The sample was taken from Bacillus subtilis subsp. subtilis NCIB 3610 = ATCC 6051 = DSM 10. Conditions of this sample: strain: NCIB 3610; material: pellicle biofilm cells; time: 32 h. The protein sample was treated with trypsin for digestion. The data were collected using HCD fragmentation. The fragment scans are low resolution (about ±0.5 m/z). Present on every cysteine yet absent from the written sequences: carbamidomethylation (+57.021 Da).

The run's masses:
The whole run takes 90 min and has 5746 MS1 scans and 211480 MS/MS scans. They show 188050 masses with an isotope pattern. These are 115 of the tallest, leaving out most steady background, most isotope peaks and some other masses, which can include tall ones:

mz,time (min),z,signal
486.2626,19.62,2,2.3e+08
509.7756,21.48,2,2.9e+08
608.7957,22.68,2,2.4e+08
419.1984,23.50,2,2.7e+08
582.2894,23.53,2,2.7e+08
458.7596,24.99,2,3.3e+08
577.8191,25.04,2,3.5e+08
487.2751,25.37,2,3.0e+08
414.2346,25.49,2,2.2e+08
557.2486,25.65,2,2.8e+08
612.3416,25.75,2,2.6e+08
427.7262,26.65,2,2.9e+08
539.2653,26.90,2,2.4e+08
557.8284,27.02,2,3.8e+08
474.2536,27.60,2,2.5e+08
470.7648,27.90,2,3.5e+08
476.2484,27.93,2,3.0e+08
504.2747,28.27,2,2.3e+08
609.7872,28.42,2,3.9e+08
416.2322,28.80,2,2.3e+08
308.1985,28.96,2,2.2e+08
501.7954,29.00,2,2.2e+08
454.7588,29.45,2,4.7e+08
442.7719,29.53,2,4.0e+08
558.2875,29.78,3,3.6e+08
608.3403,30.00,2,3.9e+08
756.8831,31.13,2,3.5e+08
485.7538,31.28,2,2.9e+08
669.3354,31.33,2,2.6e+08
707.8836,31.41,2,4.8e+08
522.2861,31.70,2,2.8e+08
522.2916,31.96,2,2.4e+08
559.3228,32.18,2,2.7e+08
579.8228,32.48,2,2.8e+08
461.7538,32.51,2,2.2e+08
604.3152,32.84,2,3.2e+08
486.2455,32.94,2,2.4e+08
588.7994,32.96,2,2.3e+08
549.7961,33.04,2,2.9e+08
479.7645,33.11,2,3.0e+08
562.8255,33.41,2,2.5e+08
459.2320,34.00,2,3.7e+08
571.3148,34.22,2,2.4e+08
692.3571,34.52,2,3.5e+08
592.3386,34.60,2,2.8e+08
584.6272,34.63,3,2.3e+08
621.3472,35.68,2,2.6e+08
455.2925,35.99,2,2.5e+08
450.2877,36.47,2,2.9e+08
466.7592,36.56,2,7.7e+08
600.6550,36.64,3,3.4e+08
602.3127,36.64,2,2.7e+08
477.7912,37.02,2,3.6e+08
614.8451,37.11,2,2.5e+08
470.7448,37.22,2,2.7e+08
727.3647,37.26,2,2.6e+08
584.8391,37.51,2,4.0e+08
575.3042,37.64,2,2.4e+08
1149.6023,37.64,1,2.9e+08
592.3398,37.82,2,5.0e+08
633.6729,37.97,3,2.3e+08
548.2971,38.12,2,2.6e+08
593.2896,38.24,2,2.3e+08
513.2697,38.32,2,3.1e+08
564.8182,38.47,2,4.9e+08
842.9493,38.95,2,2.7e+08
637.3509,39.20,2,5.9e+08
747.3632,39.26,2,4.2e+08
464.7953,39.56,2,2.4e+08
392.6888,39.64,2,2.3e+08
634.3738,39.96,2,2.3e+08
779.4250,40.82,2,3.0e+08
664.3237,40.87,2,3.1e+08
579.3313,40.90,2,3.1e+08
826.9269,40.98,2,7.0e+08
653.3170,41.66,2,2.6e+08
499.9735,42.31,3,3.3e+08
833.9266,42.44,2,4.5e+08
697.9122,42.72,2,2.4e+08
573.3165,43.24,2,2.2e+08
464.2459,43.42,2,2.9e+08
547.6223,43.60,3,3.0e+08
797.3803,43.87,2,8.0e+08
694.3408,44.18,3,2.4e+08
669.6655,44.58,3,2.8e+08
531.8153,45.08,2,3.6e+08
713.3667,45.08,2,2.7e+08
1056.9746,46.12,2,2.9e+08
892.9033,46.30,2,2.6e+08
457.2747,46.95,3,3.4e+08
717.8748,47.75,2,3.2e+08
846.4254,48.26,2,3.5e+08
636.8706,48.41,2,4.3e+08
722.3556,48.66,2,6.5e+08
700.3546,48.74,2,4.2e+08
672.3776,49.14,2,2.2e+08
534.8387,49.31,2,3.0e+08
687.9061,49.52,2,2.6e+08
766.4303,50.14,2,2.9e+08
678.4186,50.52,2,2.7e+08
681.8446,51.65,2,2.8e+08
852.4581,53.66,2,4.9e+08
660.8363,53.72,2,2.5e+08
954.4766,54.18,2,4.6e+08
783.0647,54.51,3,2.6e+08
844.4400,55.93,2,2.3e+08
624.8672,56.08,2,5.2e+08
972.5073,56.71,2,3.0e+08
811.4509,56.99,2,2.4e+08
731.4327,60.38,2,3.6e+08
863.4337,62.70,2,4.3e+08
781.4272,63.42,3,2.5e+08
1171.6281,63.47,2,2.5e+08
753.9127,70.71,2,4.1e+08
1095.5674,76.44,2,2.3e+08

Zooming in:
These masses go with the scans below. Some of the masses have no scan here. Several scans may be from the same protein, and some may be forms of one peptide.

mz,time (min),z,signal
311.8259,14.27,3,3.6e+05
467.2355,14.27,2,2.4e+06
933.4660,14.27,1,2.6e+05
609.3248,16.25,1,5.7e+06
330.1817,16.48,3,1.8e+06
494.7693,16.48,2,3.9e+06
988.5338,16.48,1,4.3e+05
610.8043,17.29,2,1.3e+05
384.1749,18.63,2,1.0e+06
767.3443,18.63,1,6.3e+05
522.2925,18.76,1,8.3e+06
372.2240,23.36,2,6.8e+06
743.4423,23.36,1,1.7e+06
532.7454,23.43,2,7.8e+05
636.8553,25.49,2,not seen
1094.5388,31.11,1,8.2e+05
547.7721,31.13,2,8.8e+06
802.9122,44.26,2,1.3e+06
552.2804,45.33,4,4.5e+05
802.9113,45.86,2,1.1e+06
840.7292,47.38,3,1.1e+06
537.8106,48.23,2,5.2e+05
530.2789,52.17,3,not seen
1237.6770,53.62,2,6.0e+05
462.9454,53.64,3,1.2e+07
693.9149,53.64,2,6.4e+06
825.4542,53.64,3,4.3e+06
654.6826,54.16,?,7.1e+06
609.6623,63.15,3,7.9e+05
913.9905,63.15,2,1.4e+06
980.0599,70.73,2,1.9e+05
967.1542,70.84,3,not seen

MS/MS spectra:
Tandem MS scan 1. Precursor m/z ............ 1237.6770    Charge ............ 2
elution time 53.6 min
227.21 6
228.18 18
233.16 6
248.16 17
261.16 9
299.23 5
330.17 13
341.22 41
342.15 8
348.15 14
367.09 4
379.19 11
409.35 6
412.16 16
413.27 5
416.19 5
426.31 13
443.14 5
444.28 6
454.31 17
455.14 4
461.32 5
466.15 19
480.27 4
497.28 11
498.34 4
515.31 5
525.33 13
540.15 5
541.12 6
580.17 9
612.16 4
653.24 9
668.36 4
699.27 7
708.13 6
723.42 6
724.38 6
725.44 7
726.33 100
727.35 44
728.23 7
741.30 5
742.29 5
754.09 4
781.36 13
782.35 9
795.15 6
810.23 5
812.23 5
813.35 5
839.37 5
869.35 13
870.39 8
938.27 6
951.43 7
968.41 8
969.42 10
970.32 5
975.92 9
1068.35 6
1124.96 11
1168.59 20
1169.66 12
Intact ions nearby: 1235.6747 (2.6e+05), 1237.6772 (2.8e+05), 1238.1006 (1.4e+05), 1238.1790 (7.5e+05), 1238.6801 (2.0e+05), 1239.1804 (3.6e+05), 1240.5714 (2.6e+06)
Best match: ILNIASEAGVKPLPTMIPYSMTK [0.99]
Protein: Uncharacterized oxidoreductase YvrD (yvrD, O34782)
Peak assignments:
227.21 b2
248.16 y2
341.22 b3
379.19 y3
426.31 a4
454.31 b4
455.14 b4 13C
466.15 y4
497.28 a5
525.33 b5
723.42 b7-H2O
724.38 b7-NH3
726.33 y6
727.35 y6 13C
741.30 b7
754.09 y13++
839.37 y7
869.35 b9
870.39 b9 13C
951.43 b10-NH3
968.41 b10
1168.59 y10
1169.66 y10 13C

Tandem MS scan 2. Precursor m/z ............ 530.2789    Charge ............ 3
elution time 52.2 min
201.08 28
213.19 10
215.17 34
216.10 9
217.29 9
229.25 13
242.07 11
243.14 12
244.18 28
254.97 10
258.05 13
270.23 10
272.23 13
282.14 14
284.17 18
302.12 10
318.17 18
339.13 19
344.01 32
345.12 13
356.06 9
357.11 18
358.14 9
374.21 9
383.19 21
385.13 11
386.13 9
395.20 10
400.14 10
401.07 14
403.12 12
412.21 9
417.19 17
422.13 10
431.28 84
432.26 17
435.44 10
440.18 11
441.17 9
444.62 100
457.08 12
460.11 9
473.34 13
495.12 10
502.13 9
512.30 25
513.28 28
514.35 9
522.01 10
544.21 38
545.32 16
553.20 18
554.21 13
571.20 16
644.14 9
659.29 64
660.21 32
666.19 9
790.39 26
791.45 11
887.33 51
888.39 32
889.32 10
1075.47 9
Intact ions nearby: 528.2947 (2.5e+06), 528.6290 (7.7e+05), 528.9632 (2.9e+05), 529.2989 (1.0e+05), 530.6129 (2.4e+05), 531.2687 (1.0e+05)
Best match: TISVIGMPMDLGQAR [0.99]
Protein: Arginase (rocF, P39138)
Peak assignments:
215.17 b2
284.17 b3-H2O
302.12 b3
357.11 y3-NH3
374.21 y3
383.19 b4-H2O
400.14 b8++
401.07 b4
431.28 y4
432.26 y4 13C
444.62 y8++
544.21 y5
545.32 y5 13C
553.20 b6-H2O
571.20 b6
644.14 y12++
659.29 y6
660.21 y6 13C
790.39 y7
791.45 y7 13C
887.33 y8
888.39 y8 13C
1075.47 y10

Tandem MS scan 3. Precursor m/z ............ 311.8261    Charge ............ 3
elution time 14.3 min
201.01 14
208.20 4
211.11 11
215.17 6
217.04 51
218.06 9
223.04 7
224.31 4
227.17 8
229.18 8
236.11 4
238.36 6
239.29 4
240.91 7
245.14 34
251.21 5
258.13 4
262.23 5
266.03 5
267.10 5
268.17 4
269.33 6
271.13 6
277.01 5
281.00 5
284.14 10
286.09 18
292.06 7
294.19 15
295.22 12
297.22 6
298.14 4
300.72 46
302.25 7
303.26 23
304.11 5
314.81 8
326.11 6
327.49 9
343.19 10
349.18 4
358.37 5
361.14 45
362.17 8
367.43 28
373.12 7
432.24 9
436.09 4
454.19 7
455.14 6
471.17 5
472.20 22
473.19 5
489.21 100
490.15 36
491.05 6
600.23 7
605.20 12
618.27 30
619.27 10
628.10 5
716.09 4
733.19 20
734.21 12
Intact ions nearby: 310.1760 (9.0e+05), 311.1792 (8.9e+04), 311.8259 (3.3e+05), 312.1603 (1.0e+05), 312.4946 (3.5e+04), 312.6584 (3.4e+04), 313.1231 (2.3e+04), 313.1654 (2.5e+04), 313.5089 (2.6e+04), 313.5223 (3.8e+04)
Best match: SLDEGERK [0.98]
Protein: Arginase (rocF, P39138)
Peak assignments:
201.01 b2
217.04 y3++
245.14 y4++
300.72 y5-H2O++
303.26 y2
367.43 y6++
432.24 y3
472.20 y4-NH3
473.19 y4-NH3 13C
489.21 y4
490.15 y4 13C
618.27 y5
619.27 y5 13C
733.19 y6
734.21 y6 13C

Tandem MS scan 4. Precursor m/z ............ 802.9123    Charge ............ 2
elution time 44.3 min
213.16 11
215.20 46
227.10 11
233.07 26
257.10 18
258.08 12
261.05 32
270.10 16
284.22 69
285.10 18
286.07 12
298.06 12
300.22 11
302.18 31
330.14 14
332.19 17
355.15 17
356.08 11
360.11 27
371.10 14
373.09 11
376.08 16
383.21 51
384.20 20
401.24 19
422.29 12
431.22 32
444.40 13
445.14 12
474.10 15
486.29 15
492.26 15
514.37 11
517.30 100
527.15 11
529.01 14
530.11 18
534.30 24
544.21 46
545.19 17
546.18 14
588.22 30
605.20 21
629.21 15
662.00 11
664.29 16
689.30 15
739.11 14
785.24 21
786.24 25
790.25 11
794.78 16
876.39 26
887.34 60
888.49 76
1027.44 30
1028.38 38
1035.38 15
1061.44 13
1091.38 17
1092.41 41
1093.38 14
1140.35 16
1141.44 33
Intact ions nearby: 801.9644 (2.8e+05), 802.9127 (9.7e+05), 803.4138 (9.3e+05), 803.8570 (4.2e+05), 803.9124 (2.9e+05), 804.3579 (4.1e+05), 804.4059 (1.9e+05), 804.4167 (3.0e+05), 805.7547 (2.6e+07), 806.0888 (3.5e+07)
Against scan 2, the neutral mass is about 16.00 Da heavier. Recurring here: that scan's b2, b3, b4, y4, y5, y7, y8 and y8++. Moved by the same mass: scan 2's y10 to 1091.38.
Best match: TISVIGM[Oxidation]PMDLGQAR [0.99]
Protein: Arginase (rocF, P39138)
Peak assignments:
215.20 b2
284.22 b3-H2O
302.18 b3
383.21 b4-H2O
401.24 b4
431.22 y4
444.40 y8++
486.29 a5
514.37 b5
544.21 y5
545.19 y5 13C
790.25 y7
887.34 y8
1061.44 b10
1091.38 y10

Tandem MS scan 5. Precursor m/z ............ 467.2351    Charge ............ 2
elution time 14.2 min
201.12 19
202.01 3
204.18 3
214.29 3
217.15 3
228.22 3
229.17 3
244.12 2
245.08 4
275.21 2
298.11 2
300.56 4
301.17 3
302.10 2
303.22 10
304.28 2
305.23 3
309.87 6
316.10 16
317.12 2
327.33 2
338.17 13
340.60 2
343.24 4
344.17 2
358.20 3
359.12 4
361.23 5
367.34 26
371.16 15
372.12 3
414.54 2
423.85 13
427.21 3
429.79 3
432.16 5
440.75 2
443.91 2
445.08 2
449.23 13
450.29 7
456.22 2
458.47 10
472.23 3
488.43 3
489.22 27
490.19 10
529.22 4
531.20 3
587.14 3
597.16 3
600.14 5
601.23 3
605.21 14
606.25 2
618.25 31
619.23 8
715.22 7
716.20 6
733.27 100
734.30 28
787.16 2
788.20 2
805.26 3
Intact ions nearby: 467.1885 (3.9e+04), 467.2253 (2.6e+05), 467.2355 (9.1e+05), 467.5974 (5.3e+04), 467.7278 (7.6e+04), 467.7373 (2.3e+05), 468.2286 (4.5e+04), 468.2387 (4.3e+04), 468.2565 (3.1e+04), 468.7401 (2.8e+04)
The same neutral mass as scan 3, at another charge and at about the same time. The peaks in common include that scan's b2, y2, y3, y4, y4++, y5, y6 and y6++.
Best match: SLDEGERK [0.99]
Protein: Arginase (rocF, P39138)
Peak assignments:
201.12 b2
245.08 y4++
298.11 b3-H2O
303.22 y2
316.10 b3
367.34 y6++
423.85 y7++
427.21 b4-H2O
432.16 y3
458.47 p-H2O++
472.23 y4-NH3
489.22 y4
490.19 y4 13C
618.25 y5
619.23 y5 13C
715.22 y6-H2O
733.27 y6
734.30 y6 13C

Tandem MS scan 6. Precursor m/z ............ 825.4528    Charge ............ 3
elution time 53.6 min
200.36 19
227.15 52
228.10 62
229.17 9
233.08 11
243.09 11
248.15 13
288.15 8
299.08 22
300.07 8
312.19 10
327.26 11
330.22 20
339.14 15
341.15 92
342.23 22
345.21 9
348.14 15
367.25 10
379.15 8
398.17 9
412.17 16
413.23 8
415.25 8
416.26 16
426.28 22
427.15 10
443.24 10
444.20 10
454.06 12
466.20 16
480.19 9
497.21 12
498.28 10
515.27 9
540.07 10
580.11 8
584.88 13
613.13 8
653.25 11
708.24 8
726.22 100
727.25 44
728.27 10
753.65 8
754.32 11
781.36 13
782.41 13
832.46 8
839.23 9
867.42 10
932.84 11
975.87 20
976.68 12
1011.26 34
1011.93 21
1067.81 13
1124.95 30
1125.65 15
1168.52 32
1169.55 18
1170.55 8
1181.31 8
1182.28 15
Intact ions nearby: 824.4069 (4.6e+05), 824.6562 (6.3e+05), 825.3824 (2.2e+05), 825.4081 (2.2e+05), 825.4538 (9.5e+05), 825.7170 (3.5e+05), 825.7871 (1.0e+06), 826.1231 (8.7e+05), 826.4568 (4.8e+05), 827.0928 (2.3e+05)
The same neutral mass as scan 1, in a different charge state and at about the same time. Shared peaks include that scan's b2, b3, y2, y3, y4, y6 and y10.
Best match: ILNIASEAGVKPLPTMIPYSMTK [0.99]
Protein: Uncharacterized oxidoreductase YvrD (yvrD, O34782)
Peak assignments:
227.15 b2
248.15 y2
341.15 b3
379.15 y3
426.28 a4
466.20 y4
584.88 y10++
708.24 y6-H2O
726.22 y6
727.25 y6 13C
867.42 y16++
1011.26 y19++
1067.81 y20++
1124.95 y21++
1168.52 y10
1169.55 y10 13C
1181.31 y22++

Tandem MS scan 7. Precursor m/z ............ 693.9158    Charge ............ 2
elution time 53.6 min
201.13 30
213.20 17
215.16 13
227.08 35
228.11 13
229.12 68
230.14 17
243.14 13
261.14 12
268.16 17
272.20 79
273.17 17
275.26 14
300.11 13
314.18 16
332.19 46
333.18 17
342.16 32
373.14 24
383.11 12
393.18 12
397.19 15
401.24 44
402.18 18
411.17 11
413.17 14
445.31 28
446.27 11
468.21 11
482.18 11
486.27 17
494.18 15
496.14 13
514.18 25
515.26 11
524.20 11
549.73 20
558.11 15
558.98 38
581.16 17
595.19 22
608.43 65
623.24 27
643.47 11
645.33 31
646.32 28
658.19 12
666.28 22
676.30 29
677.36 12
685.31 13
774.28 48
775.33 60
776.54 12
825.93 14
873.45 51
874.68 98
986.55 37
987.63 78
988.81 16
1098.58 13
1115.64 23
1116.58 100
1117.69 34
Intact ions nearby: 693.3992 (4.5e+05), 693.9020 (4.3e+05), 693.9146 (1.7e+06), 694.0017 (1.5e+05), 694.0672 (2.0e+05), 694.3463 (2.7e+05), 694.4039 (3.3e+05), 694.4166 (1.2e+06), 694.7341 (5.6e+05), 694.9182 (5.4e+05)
Best match: TAVELVESLLGKK [0.99]
Protein: Arginase (rocF, P39138)
Peak assignments:
272.20 b3
275.26 y2
314.18 y3-H2O or y6-H2O++
332.19 y3
373.14 a4
383.11 b4-H2O
401.24 b4
445.31 y4
446.27 y4 13C
486.27 a5
496.14 b5-H2O
514.18 b5
515.26 b5 13C
558.11 y5 or y10++
595.19 b6-H2O
643.47 y12++
645.33 y6
774.28 y7
873.45 y8
986.55 y9
1098.58 y10-NH3
1115.64 y10

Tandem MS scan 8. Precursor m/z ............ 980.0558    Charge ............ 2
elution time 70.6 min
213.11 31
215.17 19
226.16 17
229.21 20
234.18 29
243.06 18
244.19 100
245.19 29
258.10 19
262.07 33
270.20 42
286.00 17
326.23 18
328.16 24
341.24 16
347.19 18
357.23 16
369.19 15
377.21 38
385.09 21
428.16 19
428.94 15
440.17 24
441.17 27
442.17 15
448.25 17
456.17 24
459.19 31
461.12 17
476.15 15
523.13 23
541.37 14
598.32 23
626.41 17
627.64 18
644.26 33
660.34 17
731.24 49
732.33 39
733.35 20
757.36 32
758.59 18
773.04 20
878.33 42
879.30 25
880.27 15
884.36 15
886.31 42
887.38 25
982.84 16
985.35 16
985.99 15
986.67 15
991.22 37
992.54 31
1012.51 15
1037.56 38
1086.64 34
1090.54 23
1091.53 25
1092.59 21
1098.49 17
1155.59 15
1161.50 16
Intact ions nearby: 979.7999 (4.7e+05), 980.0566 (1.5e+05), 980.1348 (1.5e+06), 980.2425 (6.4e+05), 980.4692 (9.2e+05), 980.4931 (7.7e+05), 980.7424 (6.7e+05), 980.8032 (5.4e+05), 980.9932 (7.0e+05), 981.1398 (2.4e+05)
Best match: unidentified

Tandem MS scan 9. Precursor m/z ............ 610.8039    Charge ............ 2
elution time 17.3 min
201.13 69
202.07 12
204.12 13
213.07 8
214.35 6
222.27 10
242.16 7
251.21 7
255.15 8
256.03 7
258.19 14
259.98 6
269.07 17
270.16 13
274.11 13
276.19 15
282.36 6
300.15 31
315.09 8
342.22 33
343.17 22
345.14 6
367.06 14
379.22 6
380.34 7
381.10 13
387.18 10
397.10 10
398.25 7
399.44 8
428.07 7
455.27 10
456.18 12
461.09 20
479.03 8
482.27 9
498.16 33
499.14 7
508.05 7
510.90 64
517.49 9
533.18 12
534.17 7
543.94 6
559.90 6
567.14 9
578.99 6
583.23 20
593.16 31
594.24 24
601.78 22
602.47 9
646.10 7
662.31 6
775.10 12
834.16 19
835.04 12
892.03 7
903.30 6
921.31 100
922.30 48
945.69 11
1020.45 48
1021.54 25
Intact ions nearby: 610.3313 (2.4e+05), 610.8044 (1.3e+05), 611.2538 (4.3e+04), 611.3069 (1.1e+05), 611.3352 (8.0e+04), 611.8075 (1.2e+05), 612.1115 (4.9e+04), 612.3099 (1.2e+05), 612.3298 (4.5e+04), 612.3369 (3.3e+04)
Best match: SLVSGDEKEEK [0.99]
Protein: Sec-independent protein translocase protein TatAd (tatAd, O31467)
Peak assignments:
201.13 b2
258.19 y2-H2O
276.19 y2
300.15 b3
387.18 b4
461.09 y8++
510.90 y9++
533.18 y4
601.78 p-H2O++
662.31 y5
834.16 y7
835.04 y7 13C
903.30 y8-H2O
921.31 y8
922.30 y8 13C
1020.45 y9
1021.54 y9 13C

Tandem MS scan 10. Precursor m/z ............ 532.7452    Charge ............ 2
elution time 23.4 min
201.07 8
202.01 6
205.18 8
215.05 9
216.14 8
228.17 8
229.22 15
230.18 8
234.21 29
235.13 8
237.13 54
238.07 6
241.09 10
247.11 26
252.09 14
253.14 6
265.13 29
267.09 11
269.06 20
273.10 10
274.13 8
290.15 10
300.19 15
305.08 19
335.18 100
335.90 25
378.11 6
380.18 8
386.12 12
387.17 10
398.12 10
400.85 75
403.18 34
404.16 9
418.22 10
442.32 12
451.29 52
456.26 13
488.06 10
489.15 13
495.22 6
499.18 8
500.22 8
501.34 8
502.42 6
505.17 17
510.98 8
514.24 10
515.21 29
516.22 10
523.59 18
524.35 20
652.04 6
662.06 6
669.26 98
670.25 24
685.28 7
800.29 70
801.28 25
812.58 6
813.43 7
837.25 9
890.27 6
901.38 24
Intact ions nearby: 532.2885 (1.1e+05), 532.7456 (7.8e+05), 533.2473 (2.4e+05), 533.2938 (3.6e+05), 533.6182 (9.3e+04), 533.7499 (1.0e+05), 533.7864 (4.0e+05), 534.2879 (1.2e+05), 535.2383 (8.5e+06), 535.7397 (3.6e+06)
Best match: YTMHEIDR [0.99]
Protein: Arginase (rocF, P39138)
Peak assignments:
237.13 a2
247.11 b2-H2O
265.13 b2
267.09 b4++ or y4++
273.10 y2-NH3
290.15 y2
335.18 y5++
378.11 b3-H2O
386.12 y3-NH3
400.85 y6++
403.18 y3
404.16 y3 13C
451.29 y7++
505.17 a4
514.24 y4-H2O
515.21 b4-H2O or y4-NH3
523.59 p-H2O++
669.26 y5
670.25 y5 13C
800.29 y6
801.28 y6 13C
890.27 b7
901.38 y7

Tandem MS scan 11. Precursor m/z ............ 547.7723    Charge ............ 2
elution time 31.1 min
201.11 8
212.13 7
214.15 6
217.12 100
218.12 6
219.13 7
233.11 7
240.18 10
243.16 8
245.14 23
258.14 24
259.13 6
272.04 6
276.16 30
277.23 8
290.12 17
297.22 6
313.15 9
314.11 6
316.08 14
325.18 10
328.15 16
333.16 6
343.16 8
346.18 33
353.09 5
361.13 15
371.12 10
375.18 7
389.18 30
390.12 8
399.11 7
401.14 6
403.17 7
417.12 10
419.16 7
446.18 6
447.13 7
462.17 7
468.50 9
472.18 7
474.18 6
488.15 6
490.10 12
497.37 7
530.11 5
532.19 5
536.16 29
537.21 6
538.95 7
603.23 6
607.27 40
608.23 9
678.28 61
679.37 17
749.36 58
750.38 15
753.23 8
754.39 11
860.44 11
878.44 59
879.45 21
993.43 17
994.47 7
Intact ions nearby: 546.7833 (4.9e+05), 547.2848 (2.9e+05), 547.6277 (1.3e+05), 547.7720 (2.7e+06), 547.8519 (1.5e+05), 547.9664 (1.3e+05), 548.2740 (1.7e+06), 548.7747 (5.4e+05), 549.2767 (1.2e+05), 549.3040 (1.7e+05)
Best match: TDEAAAFIEK [0.99]
Protein: Uncharacterized oxidoreductase YvrD (yvrD, O34782)
Peak assignments:
217.12 b2
258.14 y2-H2O
276.16 y2
328.15 b3-H2O
346.18 b3
371.12 y3-H2O
375.18 y7++
389.18 y3
390.12 y3 13C
399.11 b4-H2O
417.12 b4
488.15 b5
497.37 y9++
536.16 y4
537.21 y4 13C
607.27 y5
608.23 y5 13C
678.28 y6
679.37 y6 13C
749.36 y7
750.38 y7 13C
860.44 y8-H2O
878.44 y8
879.45 y8 13C
993.43 y9
994.47 y9 13C

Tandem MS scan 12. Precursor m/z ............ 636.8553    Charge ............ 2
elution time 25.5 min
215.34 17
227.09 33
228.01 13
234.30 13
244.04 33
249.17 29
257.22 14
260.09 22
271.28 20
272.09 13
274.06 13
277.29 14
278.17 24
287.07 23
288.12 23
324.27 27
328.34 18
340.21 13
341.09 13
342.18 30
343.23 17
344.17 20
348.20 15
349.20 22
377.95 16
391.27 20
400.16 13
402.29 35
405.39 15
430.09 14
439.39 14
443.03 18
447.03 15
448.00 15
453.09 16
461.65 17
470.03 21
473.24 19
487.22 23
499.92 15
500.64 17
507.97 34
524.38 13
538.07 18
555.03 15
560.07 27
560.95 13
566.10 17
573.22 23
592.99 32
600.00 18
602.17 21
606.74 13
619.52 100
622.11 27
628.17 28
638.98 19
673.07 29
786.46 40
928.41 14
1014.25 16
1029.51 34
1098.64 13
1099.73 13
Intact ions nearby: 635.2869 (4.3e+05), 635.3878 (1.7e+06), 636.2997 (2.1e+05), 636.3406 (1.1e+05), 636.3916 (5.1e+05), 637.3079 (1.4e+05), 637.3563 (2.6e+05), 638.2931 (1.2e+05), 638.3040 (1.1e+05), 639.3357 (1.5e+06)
Best match: SRNELISQAVR [0.99]
Protein: Antitoxin EndoAI (ndoAI, P96621)
Peak assignments:
227.09 b2-NH3
244.04 b2
274.06 y2
341.09 b3-NH3
473.24 y4
487.22 b4
786.46 y7
928.41 b8
1029.51 y9
1098.64 b10

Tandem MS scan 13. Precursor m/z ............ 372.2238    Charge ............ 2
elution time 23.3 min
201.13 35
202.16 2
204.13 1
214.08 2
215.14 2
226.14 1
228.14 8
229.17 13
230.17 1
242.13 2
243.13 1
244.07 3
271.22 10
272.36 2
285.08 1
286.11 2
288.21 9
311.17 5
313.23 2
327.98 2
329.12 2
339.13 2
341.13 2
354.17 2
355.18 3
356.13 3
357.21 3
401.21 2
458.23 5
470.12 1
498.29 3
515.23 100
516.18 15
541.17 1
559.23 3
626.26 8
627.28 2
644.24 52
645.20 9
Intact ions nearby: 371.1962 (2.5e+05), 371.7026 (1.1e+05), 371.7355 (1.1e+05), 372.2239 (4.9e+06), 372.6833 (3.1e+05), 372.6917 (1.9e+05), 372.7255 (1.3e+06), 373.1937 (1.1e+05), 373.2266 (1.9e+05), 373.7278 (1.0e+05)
Best match: VEGGIIR [0.99]
Protein: Uncharacterized oxidoreductase YvrD (yvrD, O34782)
Peak assignments:
201.13 a2
229.17 b2
271.22 y2-NH3
286.11 b3
288.21 y2
458.23 y4
498.29 y5-NH3
515.23 y5
516.18 y5 13C
626.26 y6-H2O
644.24 y6
645.20 y6 13C

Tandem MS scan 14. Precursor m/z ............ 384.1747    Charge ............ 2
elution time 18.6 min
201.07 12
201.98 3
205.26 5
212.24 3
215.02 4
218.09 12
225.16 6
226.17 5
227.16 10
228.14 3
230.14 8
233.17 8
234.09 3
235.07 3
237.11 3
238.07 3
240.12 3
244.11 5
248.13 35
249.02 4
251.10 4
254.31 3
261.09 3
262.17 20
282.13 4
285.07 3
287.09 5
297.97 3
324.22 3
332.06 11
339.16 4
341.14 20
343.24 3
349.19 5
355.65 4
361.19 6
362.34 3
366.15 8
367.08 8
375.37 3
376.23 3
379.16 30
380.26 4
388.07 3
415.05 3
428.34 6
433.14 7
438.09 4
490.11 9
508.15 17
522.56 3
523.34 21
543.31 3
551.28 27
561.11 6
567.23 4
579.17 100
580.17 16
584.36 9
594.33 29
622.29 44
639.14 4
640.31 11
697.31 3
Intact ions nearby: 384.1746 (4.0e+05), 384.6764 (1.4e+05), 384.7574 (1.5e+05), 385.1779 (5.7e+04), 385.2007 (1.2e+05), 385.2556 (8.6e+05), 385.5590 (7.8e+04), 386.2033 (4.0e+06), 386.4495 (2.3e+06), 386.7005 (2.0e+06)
Best match: GMAEMTK [0.90]
Protein: Uncharacterized oxidoreductase YvrD (yvrD, O34782)
Peak assignments:
230.14 y2-H2O
248.13 y2
379.16 y3
380.26 y3 13C
490.11 y4-H2O
508.15 y4
579.17 y5
580.17 y5 13C

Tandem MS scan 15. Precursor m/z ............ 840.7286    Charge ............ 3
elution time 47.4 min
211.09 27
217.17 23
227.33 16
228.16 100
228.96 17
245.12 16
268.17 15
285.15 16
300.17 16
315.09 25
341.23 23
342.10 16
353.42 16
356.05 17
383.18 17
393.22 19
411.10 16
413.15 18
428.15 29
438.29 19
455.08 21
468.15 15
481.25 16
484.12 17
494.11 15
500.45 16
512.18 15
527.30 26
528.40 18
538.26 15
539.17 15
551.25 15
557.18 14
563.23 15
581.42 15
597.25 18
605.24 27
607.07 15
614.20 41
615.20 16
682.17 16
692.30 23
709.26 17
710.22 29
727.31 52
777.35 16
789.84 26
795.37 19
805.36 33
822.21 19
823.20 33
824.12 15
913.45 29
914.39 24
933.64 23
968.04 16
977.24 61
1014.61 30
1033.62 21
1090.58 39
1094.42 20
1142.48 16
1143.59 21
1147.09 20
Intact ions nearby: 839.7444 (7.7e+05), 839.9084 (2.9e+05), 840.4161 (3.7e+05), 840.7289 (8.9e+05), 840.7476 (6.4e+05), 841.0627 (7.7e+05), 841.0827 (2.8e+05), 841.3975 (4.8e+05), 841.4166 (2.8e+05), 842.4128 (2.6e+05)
Best match: INLNISSEAHFAECEAETTVER [0.99]
Protein: Antitoxin EndoAI (ndoAI, P96621)
Peak assignments:
211.09 b2-NH3
228.16 b2
341.23 b3
551.25 b5-NH3
605.24 y5
614.20 b11++
727.31 y19+++
789.84 y13++
805.36 y7
933.64 y16++
977.24 y17++
1033.62 y18++
1090.58 y19++
1094.42 y9
1147.09 y20++

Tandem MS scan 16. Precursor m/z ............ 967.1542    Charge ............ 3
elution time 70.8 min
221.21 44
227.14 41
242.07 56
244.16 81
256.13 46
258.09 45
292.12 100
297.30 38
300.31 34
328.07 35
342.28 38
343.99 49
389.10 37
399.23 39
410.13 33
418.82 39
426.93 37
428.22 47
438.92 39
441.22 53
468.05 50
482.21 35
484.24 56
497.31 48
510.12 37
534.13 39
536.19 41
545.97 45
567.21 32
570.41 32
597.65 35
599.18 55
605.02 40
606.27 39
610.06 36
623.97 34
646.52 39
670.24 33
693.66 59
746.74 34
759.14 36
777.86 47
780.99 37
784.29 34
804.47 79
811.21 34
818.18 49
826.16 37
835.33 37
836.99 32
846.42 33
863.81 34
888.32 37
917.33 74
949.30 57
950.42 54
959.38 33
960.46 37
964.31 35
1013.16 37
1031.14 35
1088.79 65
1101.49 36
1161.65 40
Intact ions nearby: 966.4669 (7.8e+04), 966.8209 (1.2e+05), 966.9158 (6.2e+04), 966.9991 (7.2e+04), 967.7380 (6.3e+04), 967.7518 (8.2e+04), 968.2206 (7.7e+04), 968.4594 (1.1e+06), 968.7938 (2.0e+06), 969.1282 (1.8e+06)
Best match: unassigned

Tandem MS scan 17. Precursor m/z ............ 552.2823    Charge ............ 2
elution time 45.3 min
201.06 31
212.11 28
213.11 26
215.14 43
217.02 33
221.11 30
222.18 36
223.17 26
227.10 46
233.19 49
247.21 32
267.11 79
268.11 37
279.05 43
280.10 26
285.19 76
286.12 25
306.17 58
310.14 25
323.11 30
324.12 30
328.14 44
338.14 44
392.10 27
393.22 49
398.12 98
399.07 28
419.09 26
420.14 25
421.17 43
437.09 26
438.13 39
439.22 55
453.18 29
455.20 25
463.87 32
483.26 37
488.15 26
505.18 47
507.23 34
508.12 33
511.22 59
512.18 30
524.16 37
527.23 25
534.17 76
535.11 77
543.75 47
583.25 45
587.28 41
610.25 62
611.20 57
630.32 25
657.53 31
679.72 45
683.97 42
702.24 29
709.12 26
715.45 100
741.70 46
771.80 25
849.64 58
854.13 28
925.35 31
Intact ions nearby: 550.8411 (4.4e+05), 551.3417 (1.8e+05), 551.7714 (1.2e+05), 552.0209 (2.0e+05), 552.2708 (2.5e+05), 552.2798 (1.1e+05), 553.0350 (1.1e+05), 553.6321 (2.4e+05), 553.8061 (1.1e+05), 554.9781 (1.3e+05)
Best match: no confident match

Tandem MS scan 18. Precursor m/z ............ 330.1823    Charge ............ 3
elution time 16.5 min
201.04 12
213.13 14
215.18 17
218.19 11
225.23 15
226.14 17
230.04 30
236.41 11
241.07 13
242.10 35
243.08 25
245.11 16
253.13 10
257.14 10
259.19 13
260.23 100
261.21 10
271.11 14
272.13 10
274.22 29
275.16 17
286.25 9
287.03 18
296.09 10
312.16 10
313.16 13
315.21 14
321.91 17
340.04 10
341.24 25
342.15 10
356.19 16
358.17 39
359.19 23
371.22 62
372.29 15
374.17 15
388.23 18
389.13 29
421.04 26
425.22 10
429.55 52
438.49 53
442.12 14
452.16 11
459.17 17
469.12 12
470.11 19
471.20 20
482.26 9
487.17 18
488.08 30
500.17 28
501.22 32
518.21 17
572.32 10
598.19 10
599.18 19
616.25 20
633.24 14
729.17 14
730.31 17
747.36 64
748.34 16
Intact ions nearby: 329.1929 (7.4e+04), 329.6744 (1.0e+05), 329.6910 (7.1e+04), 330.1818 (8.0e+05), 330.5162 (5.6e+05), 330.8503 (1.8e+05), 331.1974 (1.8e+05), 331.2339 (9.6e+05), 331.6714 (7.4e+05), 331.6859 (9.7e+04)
Best match: IKNDEELK [0.99]
Protein: Arginase (rocF, P39138)
Peak assignments:
242.10 b2
260.23 y2
356.19 b3
374.17 y6++
389.13 y3
438.49 y7++
471.20 b4
518.21 y4
633.24 y5
747.36 y6
748.34 y6 13C

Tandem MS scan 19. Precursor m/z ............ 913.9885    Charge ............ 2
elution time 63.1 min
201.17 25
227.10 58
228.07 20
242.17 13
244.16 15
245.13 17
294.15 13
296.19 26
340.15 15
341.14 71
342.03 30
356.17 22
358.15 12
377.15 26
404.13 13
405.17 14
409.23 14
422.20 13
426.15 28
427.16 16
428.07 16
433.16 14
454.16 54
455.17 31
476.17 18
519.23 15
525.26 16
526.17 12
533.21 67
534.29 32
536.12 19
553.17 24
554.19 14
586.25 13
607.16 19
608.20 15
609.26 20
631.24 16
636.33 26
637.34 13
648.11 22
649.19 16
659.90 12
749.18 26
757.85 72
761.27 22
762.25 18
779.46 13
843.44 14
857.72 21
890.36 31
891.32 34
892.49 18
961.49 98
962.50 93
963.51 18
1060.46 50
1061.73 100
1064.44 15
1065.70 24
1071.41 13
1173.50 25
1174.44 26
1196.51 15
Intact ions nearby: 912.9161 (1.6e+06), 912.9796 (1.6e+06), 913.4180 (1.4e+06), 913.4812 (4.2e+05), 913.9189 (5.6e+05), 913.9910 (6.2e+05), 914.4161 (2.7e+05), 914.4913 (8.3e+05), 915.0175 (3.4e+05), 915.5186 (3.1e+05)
Best match: ISLPENLVAELDGVAMR [0.99]
Protein: Antitoxin EndoAI (ndoAI, P96621)
Peak assignments:
201.17 b2
296.19 b3-H2O
377.15 y3
476.17 y4
533.21 y5
534.29 y5 13C
631.24 y6-NH3
636.33 b6-H2O
648.11 y6
757.85 y14++
761.27 y7
890.36 y8
961.49 y9
1060.46 y10
1173.50 y11

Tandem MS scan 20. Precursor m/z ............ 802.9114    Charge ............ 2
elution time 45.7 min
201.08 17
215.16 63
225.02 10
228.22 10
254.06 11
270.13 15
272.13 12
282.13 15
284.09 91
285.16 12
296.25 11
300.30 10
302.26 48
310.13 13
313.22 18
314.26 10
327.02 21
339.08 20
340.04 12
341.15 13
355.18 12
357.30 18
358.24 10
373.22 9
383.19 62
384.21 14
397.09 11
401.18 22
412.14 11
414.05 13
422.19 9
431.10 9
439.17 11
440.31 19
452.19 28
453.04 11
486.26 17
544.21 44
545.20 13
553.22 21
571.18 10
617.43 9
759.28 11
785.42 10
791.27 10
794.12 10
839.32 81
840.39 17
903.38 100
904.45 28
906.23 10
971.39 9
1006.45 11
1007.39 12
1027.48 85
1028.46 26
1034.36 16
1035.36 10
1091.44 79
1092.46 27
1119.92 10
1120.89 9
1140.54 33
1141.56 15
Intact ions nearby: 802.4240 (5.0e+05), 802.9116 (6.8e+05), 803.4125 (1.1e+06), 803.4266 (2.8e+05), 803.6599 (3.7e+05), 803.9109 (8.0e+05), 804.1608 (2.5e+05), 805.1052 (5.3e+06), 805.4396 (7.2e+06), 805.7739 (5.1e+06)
Same precursor as scan 4. A modification may sit on another residue here, which would move the fragments between the two sites. The peaks in common include that scan's b2, b3, b4, y4, y5 and y10.
Best match: TISVIGMPM[Oxidation]DLGQAR [0.99]
Protein: Arginase (rocF, P39138)
Peak assignments:
215.16 b2
284.09 b3-H2O
302.26 b3
373.22 a4
383.19 b4-H2O
384.21 b4-H2O 13C
401.18 b4
431.10 y4
452.19 y8++
486.26 a5
544.21 y5
545.20 y5 13C
553.22 b6-H2O
571.18 b6
794.12 p-H2O++
903.38 y8
904.45 y8 13C
1034.36 y9
1035.36 y9 13C
1091.44 y10
1092.46 y10 13C

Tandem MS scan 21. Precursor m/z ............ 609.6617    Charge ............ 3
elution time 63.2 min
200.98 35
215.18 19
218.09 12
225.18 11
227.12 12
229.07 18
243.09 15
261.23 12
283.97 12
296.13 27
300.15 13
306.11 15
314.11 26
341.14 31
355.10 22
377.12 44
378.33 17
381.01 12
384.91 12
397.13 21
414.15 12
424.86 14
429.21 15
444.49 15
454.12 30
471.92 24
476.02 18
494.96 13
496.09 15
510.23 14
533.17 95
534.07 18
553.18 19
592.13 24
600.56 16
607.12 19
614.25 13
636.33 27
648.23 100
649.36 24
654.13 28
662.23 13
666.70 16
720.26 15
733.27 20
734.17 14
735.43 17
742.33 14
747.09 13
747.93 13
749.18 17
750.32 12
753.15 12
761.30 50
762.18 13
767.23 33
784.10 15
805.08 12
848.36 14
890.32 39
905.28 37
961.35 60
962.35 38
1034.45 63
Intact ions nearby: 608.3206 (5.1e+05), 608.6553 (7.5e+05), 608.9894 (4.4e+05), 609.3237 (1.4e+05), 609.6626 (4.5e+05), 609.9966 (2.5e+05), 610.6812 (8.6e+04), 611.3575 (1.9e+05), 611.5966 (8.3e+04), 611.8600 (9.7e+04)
Same neutral mass as scan 19, in a different charge state and at about the same time. The peaks in common include that scan's b2, y3, y4, y5, y6, y7, y8 and y9.
Best match: ISLPENLVAELDGVAMR [0.99]
Protein: Antitoxin EndoAI (ndoAI, P96621)
Peak assignments:
200.98 b2
296.13 b3-H2O
306.11 y2
314.11 b3
377.12 y3
476.02 y4
533.17 y5
534.07 y5 13C
648.23 y6
649.36 y6 13C
761.30 y7
762.18 y7 13C
767.23 b7
848.36 b8-H2O or y16-H2O++
890.32 y8
961.35 y9
962.35 y9 13C

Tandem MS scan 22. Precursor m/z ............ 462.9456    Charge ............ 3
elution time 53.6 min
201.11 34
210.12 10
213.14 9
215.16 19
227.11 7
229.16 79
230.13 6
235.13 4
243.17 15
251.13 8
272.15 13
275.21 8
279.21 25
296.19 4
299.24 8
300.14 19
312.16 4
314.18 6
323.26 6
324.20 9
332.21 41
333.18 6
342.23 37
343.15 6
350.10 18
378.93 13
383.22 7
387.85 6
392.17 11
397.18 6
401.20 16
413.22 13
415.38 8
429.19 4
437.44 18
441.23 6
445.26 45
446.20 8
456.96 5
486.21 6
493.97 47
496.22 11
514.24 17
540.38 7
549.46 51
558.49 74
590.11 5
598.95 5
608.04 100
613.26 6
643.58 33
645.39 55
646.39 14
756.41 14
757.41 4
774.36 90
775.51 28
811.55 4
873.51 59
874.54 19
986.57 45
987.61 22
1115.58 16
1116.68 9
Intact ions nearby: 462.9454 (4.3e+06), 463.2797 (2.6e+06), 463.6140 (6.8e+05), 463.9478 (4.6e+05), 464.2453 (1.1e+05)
Same neutral mass as scan 7, in a different charge state and at about the same time. Recurring here: that scan's y3, y4, y6, y7, y8, y9, y10 and y12++.
Best match: TAVELVESLLGKK [0.99]
Protein: Arginase (rocF, P39138)
Peak assignments:
201.11 b4++
272.15 b3
275.21 y2
323.26 y6++
332.21 y3
378.93 y7-H2O++
383.22 b4-H2O
387.85 y7++
401.20 b4
415.38 b8++
437.44 y8++
445.26 y4
446.20 y4 13C
456.96 p-H2O+++
486.21 a5
493.97 y9++
496.22 b5-H2O
514.24 b5
540.38 y5-H2O
549.46 y10-H2O++
558.49 y10++ or y5
598.95 y11-H2O++
608.04 y11++
613.26 b6
643.58 y12++
645.39 y6
646.39 y6 13C
756.41 y7-H2O
774.36 y7
775.51 y7 13C
873.51 y8
874.54 y8 13C
986.57 y9
987.61 y9 13C
1115.58 y10
1116.68 y10 13C

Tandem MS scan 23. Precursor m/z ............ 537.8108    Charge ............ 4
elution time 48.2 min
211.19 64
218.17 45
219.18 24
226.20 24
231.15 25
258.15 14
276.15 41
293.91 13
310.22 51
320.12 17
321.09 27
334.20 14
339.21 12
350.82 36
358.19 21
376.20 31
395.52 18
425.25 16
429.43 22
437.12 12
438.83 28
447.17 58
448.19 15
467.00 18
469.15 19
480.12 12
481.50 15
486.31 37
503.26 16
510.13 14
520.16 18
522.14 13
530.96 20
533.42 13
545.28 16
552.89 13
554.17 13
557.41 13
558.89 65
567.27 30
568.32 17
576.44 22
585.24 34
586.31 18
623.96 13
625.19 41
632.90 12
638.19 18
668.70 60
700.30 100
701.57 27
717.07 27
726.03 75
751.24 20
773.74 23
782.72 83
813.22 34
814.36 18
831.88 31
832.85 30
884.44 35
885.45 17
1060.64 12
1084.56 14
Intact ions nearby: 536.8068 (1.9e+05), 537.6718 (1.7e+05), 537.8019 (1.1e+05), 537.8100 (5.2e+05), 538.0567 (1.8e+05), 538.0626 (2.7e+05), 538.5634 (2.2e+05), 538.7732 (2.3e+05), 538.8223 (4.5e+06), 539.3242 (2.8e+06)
Best match: KFPLVLGGDHSIAIGT[Dehydrated]LAGTAK [0.80]
Protein: Arginase (rocF, P39138), if the peptide is right
Peak assignments:
218.17 y2
258.15 b2-H2O
276.15 b2
350.82 y8++
358.19 y4-H2O
376.20 y4
447.17 y5
448.19 y5 13C
469.15 b4-NH3
486.31 b4
522.14 y17+++
567.27 b5-H2O or b11-H2O++
576.44 b11++
585.24 b5
623.96 b12-H2O++
625.19 y20+++
632.90 b12++
668.70 y14++ or b13++
700.30 y8
726.03 y16++
782.72 y17++
813.22 y9
814.36 y9 13C
831.88 y18++
884.44 y10
885.45 y10 13C
1084.56 y12

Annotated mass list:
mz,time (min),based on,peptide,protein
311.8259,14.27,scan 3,SLDEGERK,rocF
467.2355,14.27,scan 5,SLDEGERK,rocF
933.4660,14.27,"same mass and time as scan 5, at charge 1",SLDEGERK,rocF
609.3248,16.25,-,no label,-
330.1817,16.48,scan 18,IKNDEELK,rocF
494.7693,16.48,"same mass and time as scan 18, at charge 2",IKNDEELK,rocF
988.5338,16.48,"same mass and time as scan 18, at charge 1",IKNDEELK,rocF
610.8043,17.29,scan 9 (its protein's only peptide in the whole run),SLVSGDEKEEK,tatAd (rests on one peptide)
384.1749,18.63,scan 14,GMAEMTK,yvrD
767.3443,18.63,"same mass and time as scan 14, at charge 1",GMAEMTK,yvrD
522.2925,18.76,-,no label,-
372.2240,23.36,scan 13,VEGGIIR,yvrD
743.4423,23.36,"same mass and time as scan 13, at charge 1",VEGGIIR,yvrD
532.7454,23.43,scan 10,YTMHEIDR,rocF
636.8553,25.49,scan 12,SRNELISQAVR,ndoAI
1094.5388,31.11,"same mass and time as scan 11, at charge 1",TDEAAAFIEK,yvrD
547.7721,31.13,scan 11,TDEAAAFIEK,yvrD
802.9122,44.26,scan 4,TISVIGM[Oxidation]PMDLGQAR,rocF
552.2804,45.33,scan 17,no label,-
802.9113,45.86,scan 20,TISVIGMPM[Oxidation]DLGQAR,rocF
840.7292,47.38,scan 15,INLNISSEAHFAECEAETTVER,ndoAI
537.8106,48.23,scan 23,KFPLVLGGDHSIAIGT[Dehydrated]LAGTAK (uncertain),"rocF, if the peptide is right"
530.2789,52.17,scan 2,TISVIGMPMDLGQAR,rocF
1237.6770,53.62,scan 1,ILNIASEAGVKPLPTMIPYSMTK,yvrD
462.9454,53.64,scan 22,TAVELVESLLGKK,rocF
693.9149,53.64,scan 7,TAVELVESLLGKK,rocF
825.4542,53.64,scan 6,ILNIASEAGVKPLPTMIPYSMTK,yvrD
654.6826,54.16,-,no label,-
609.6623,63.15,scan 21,ISLPENLVAELDGVAMR,ndoAI
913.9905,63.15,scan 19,ISLPENLVAELDGVAMR,ndoAI
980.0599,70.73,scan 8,no label,-
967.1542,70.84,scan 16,no label,-

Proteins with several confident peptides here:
- Scans 1, 6, 11, 13 and 14: 4 peptides of Uncharacterized oxidoreductase YvrD (yvrD, O34782). These scans cover residues 67-76, 136-158, 167-173 and 255-261 of its 263 residues.
- Scans 2, 3, 4, 5, 7, 10, 18, 20 and 22: 5 peptides of Arginase (rocF, P39138). These scans cover residues 4-18, 57-64, 174-181, 191-198 and 282-294 of its 296 residues. Scan 23 may belong here too.
- Scans 12, 15, 19 and 21: 3 peptides of Antitoxin EndoAI (ndoAI, P96621). These scans cover residues 12-28, 32-42 and 67-88 of its 93 residues.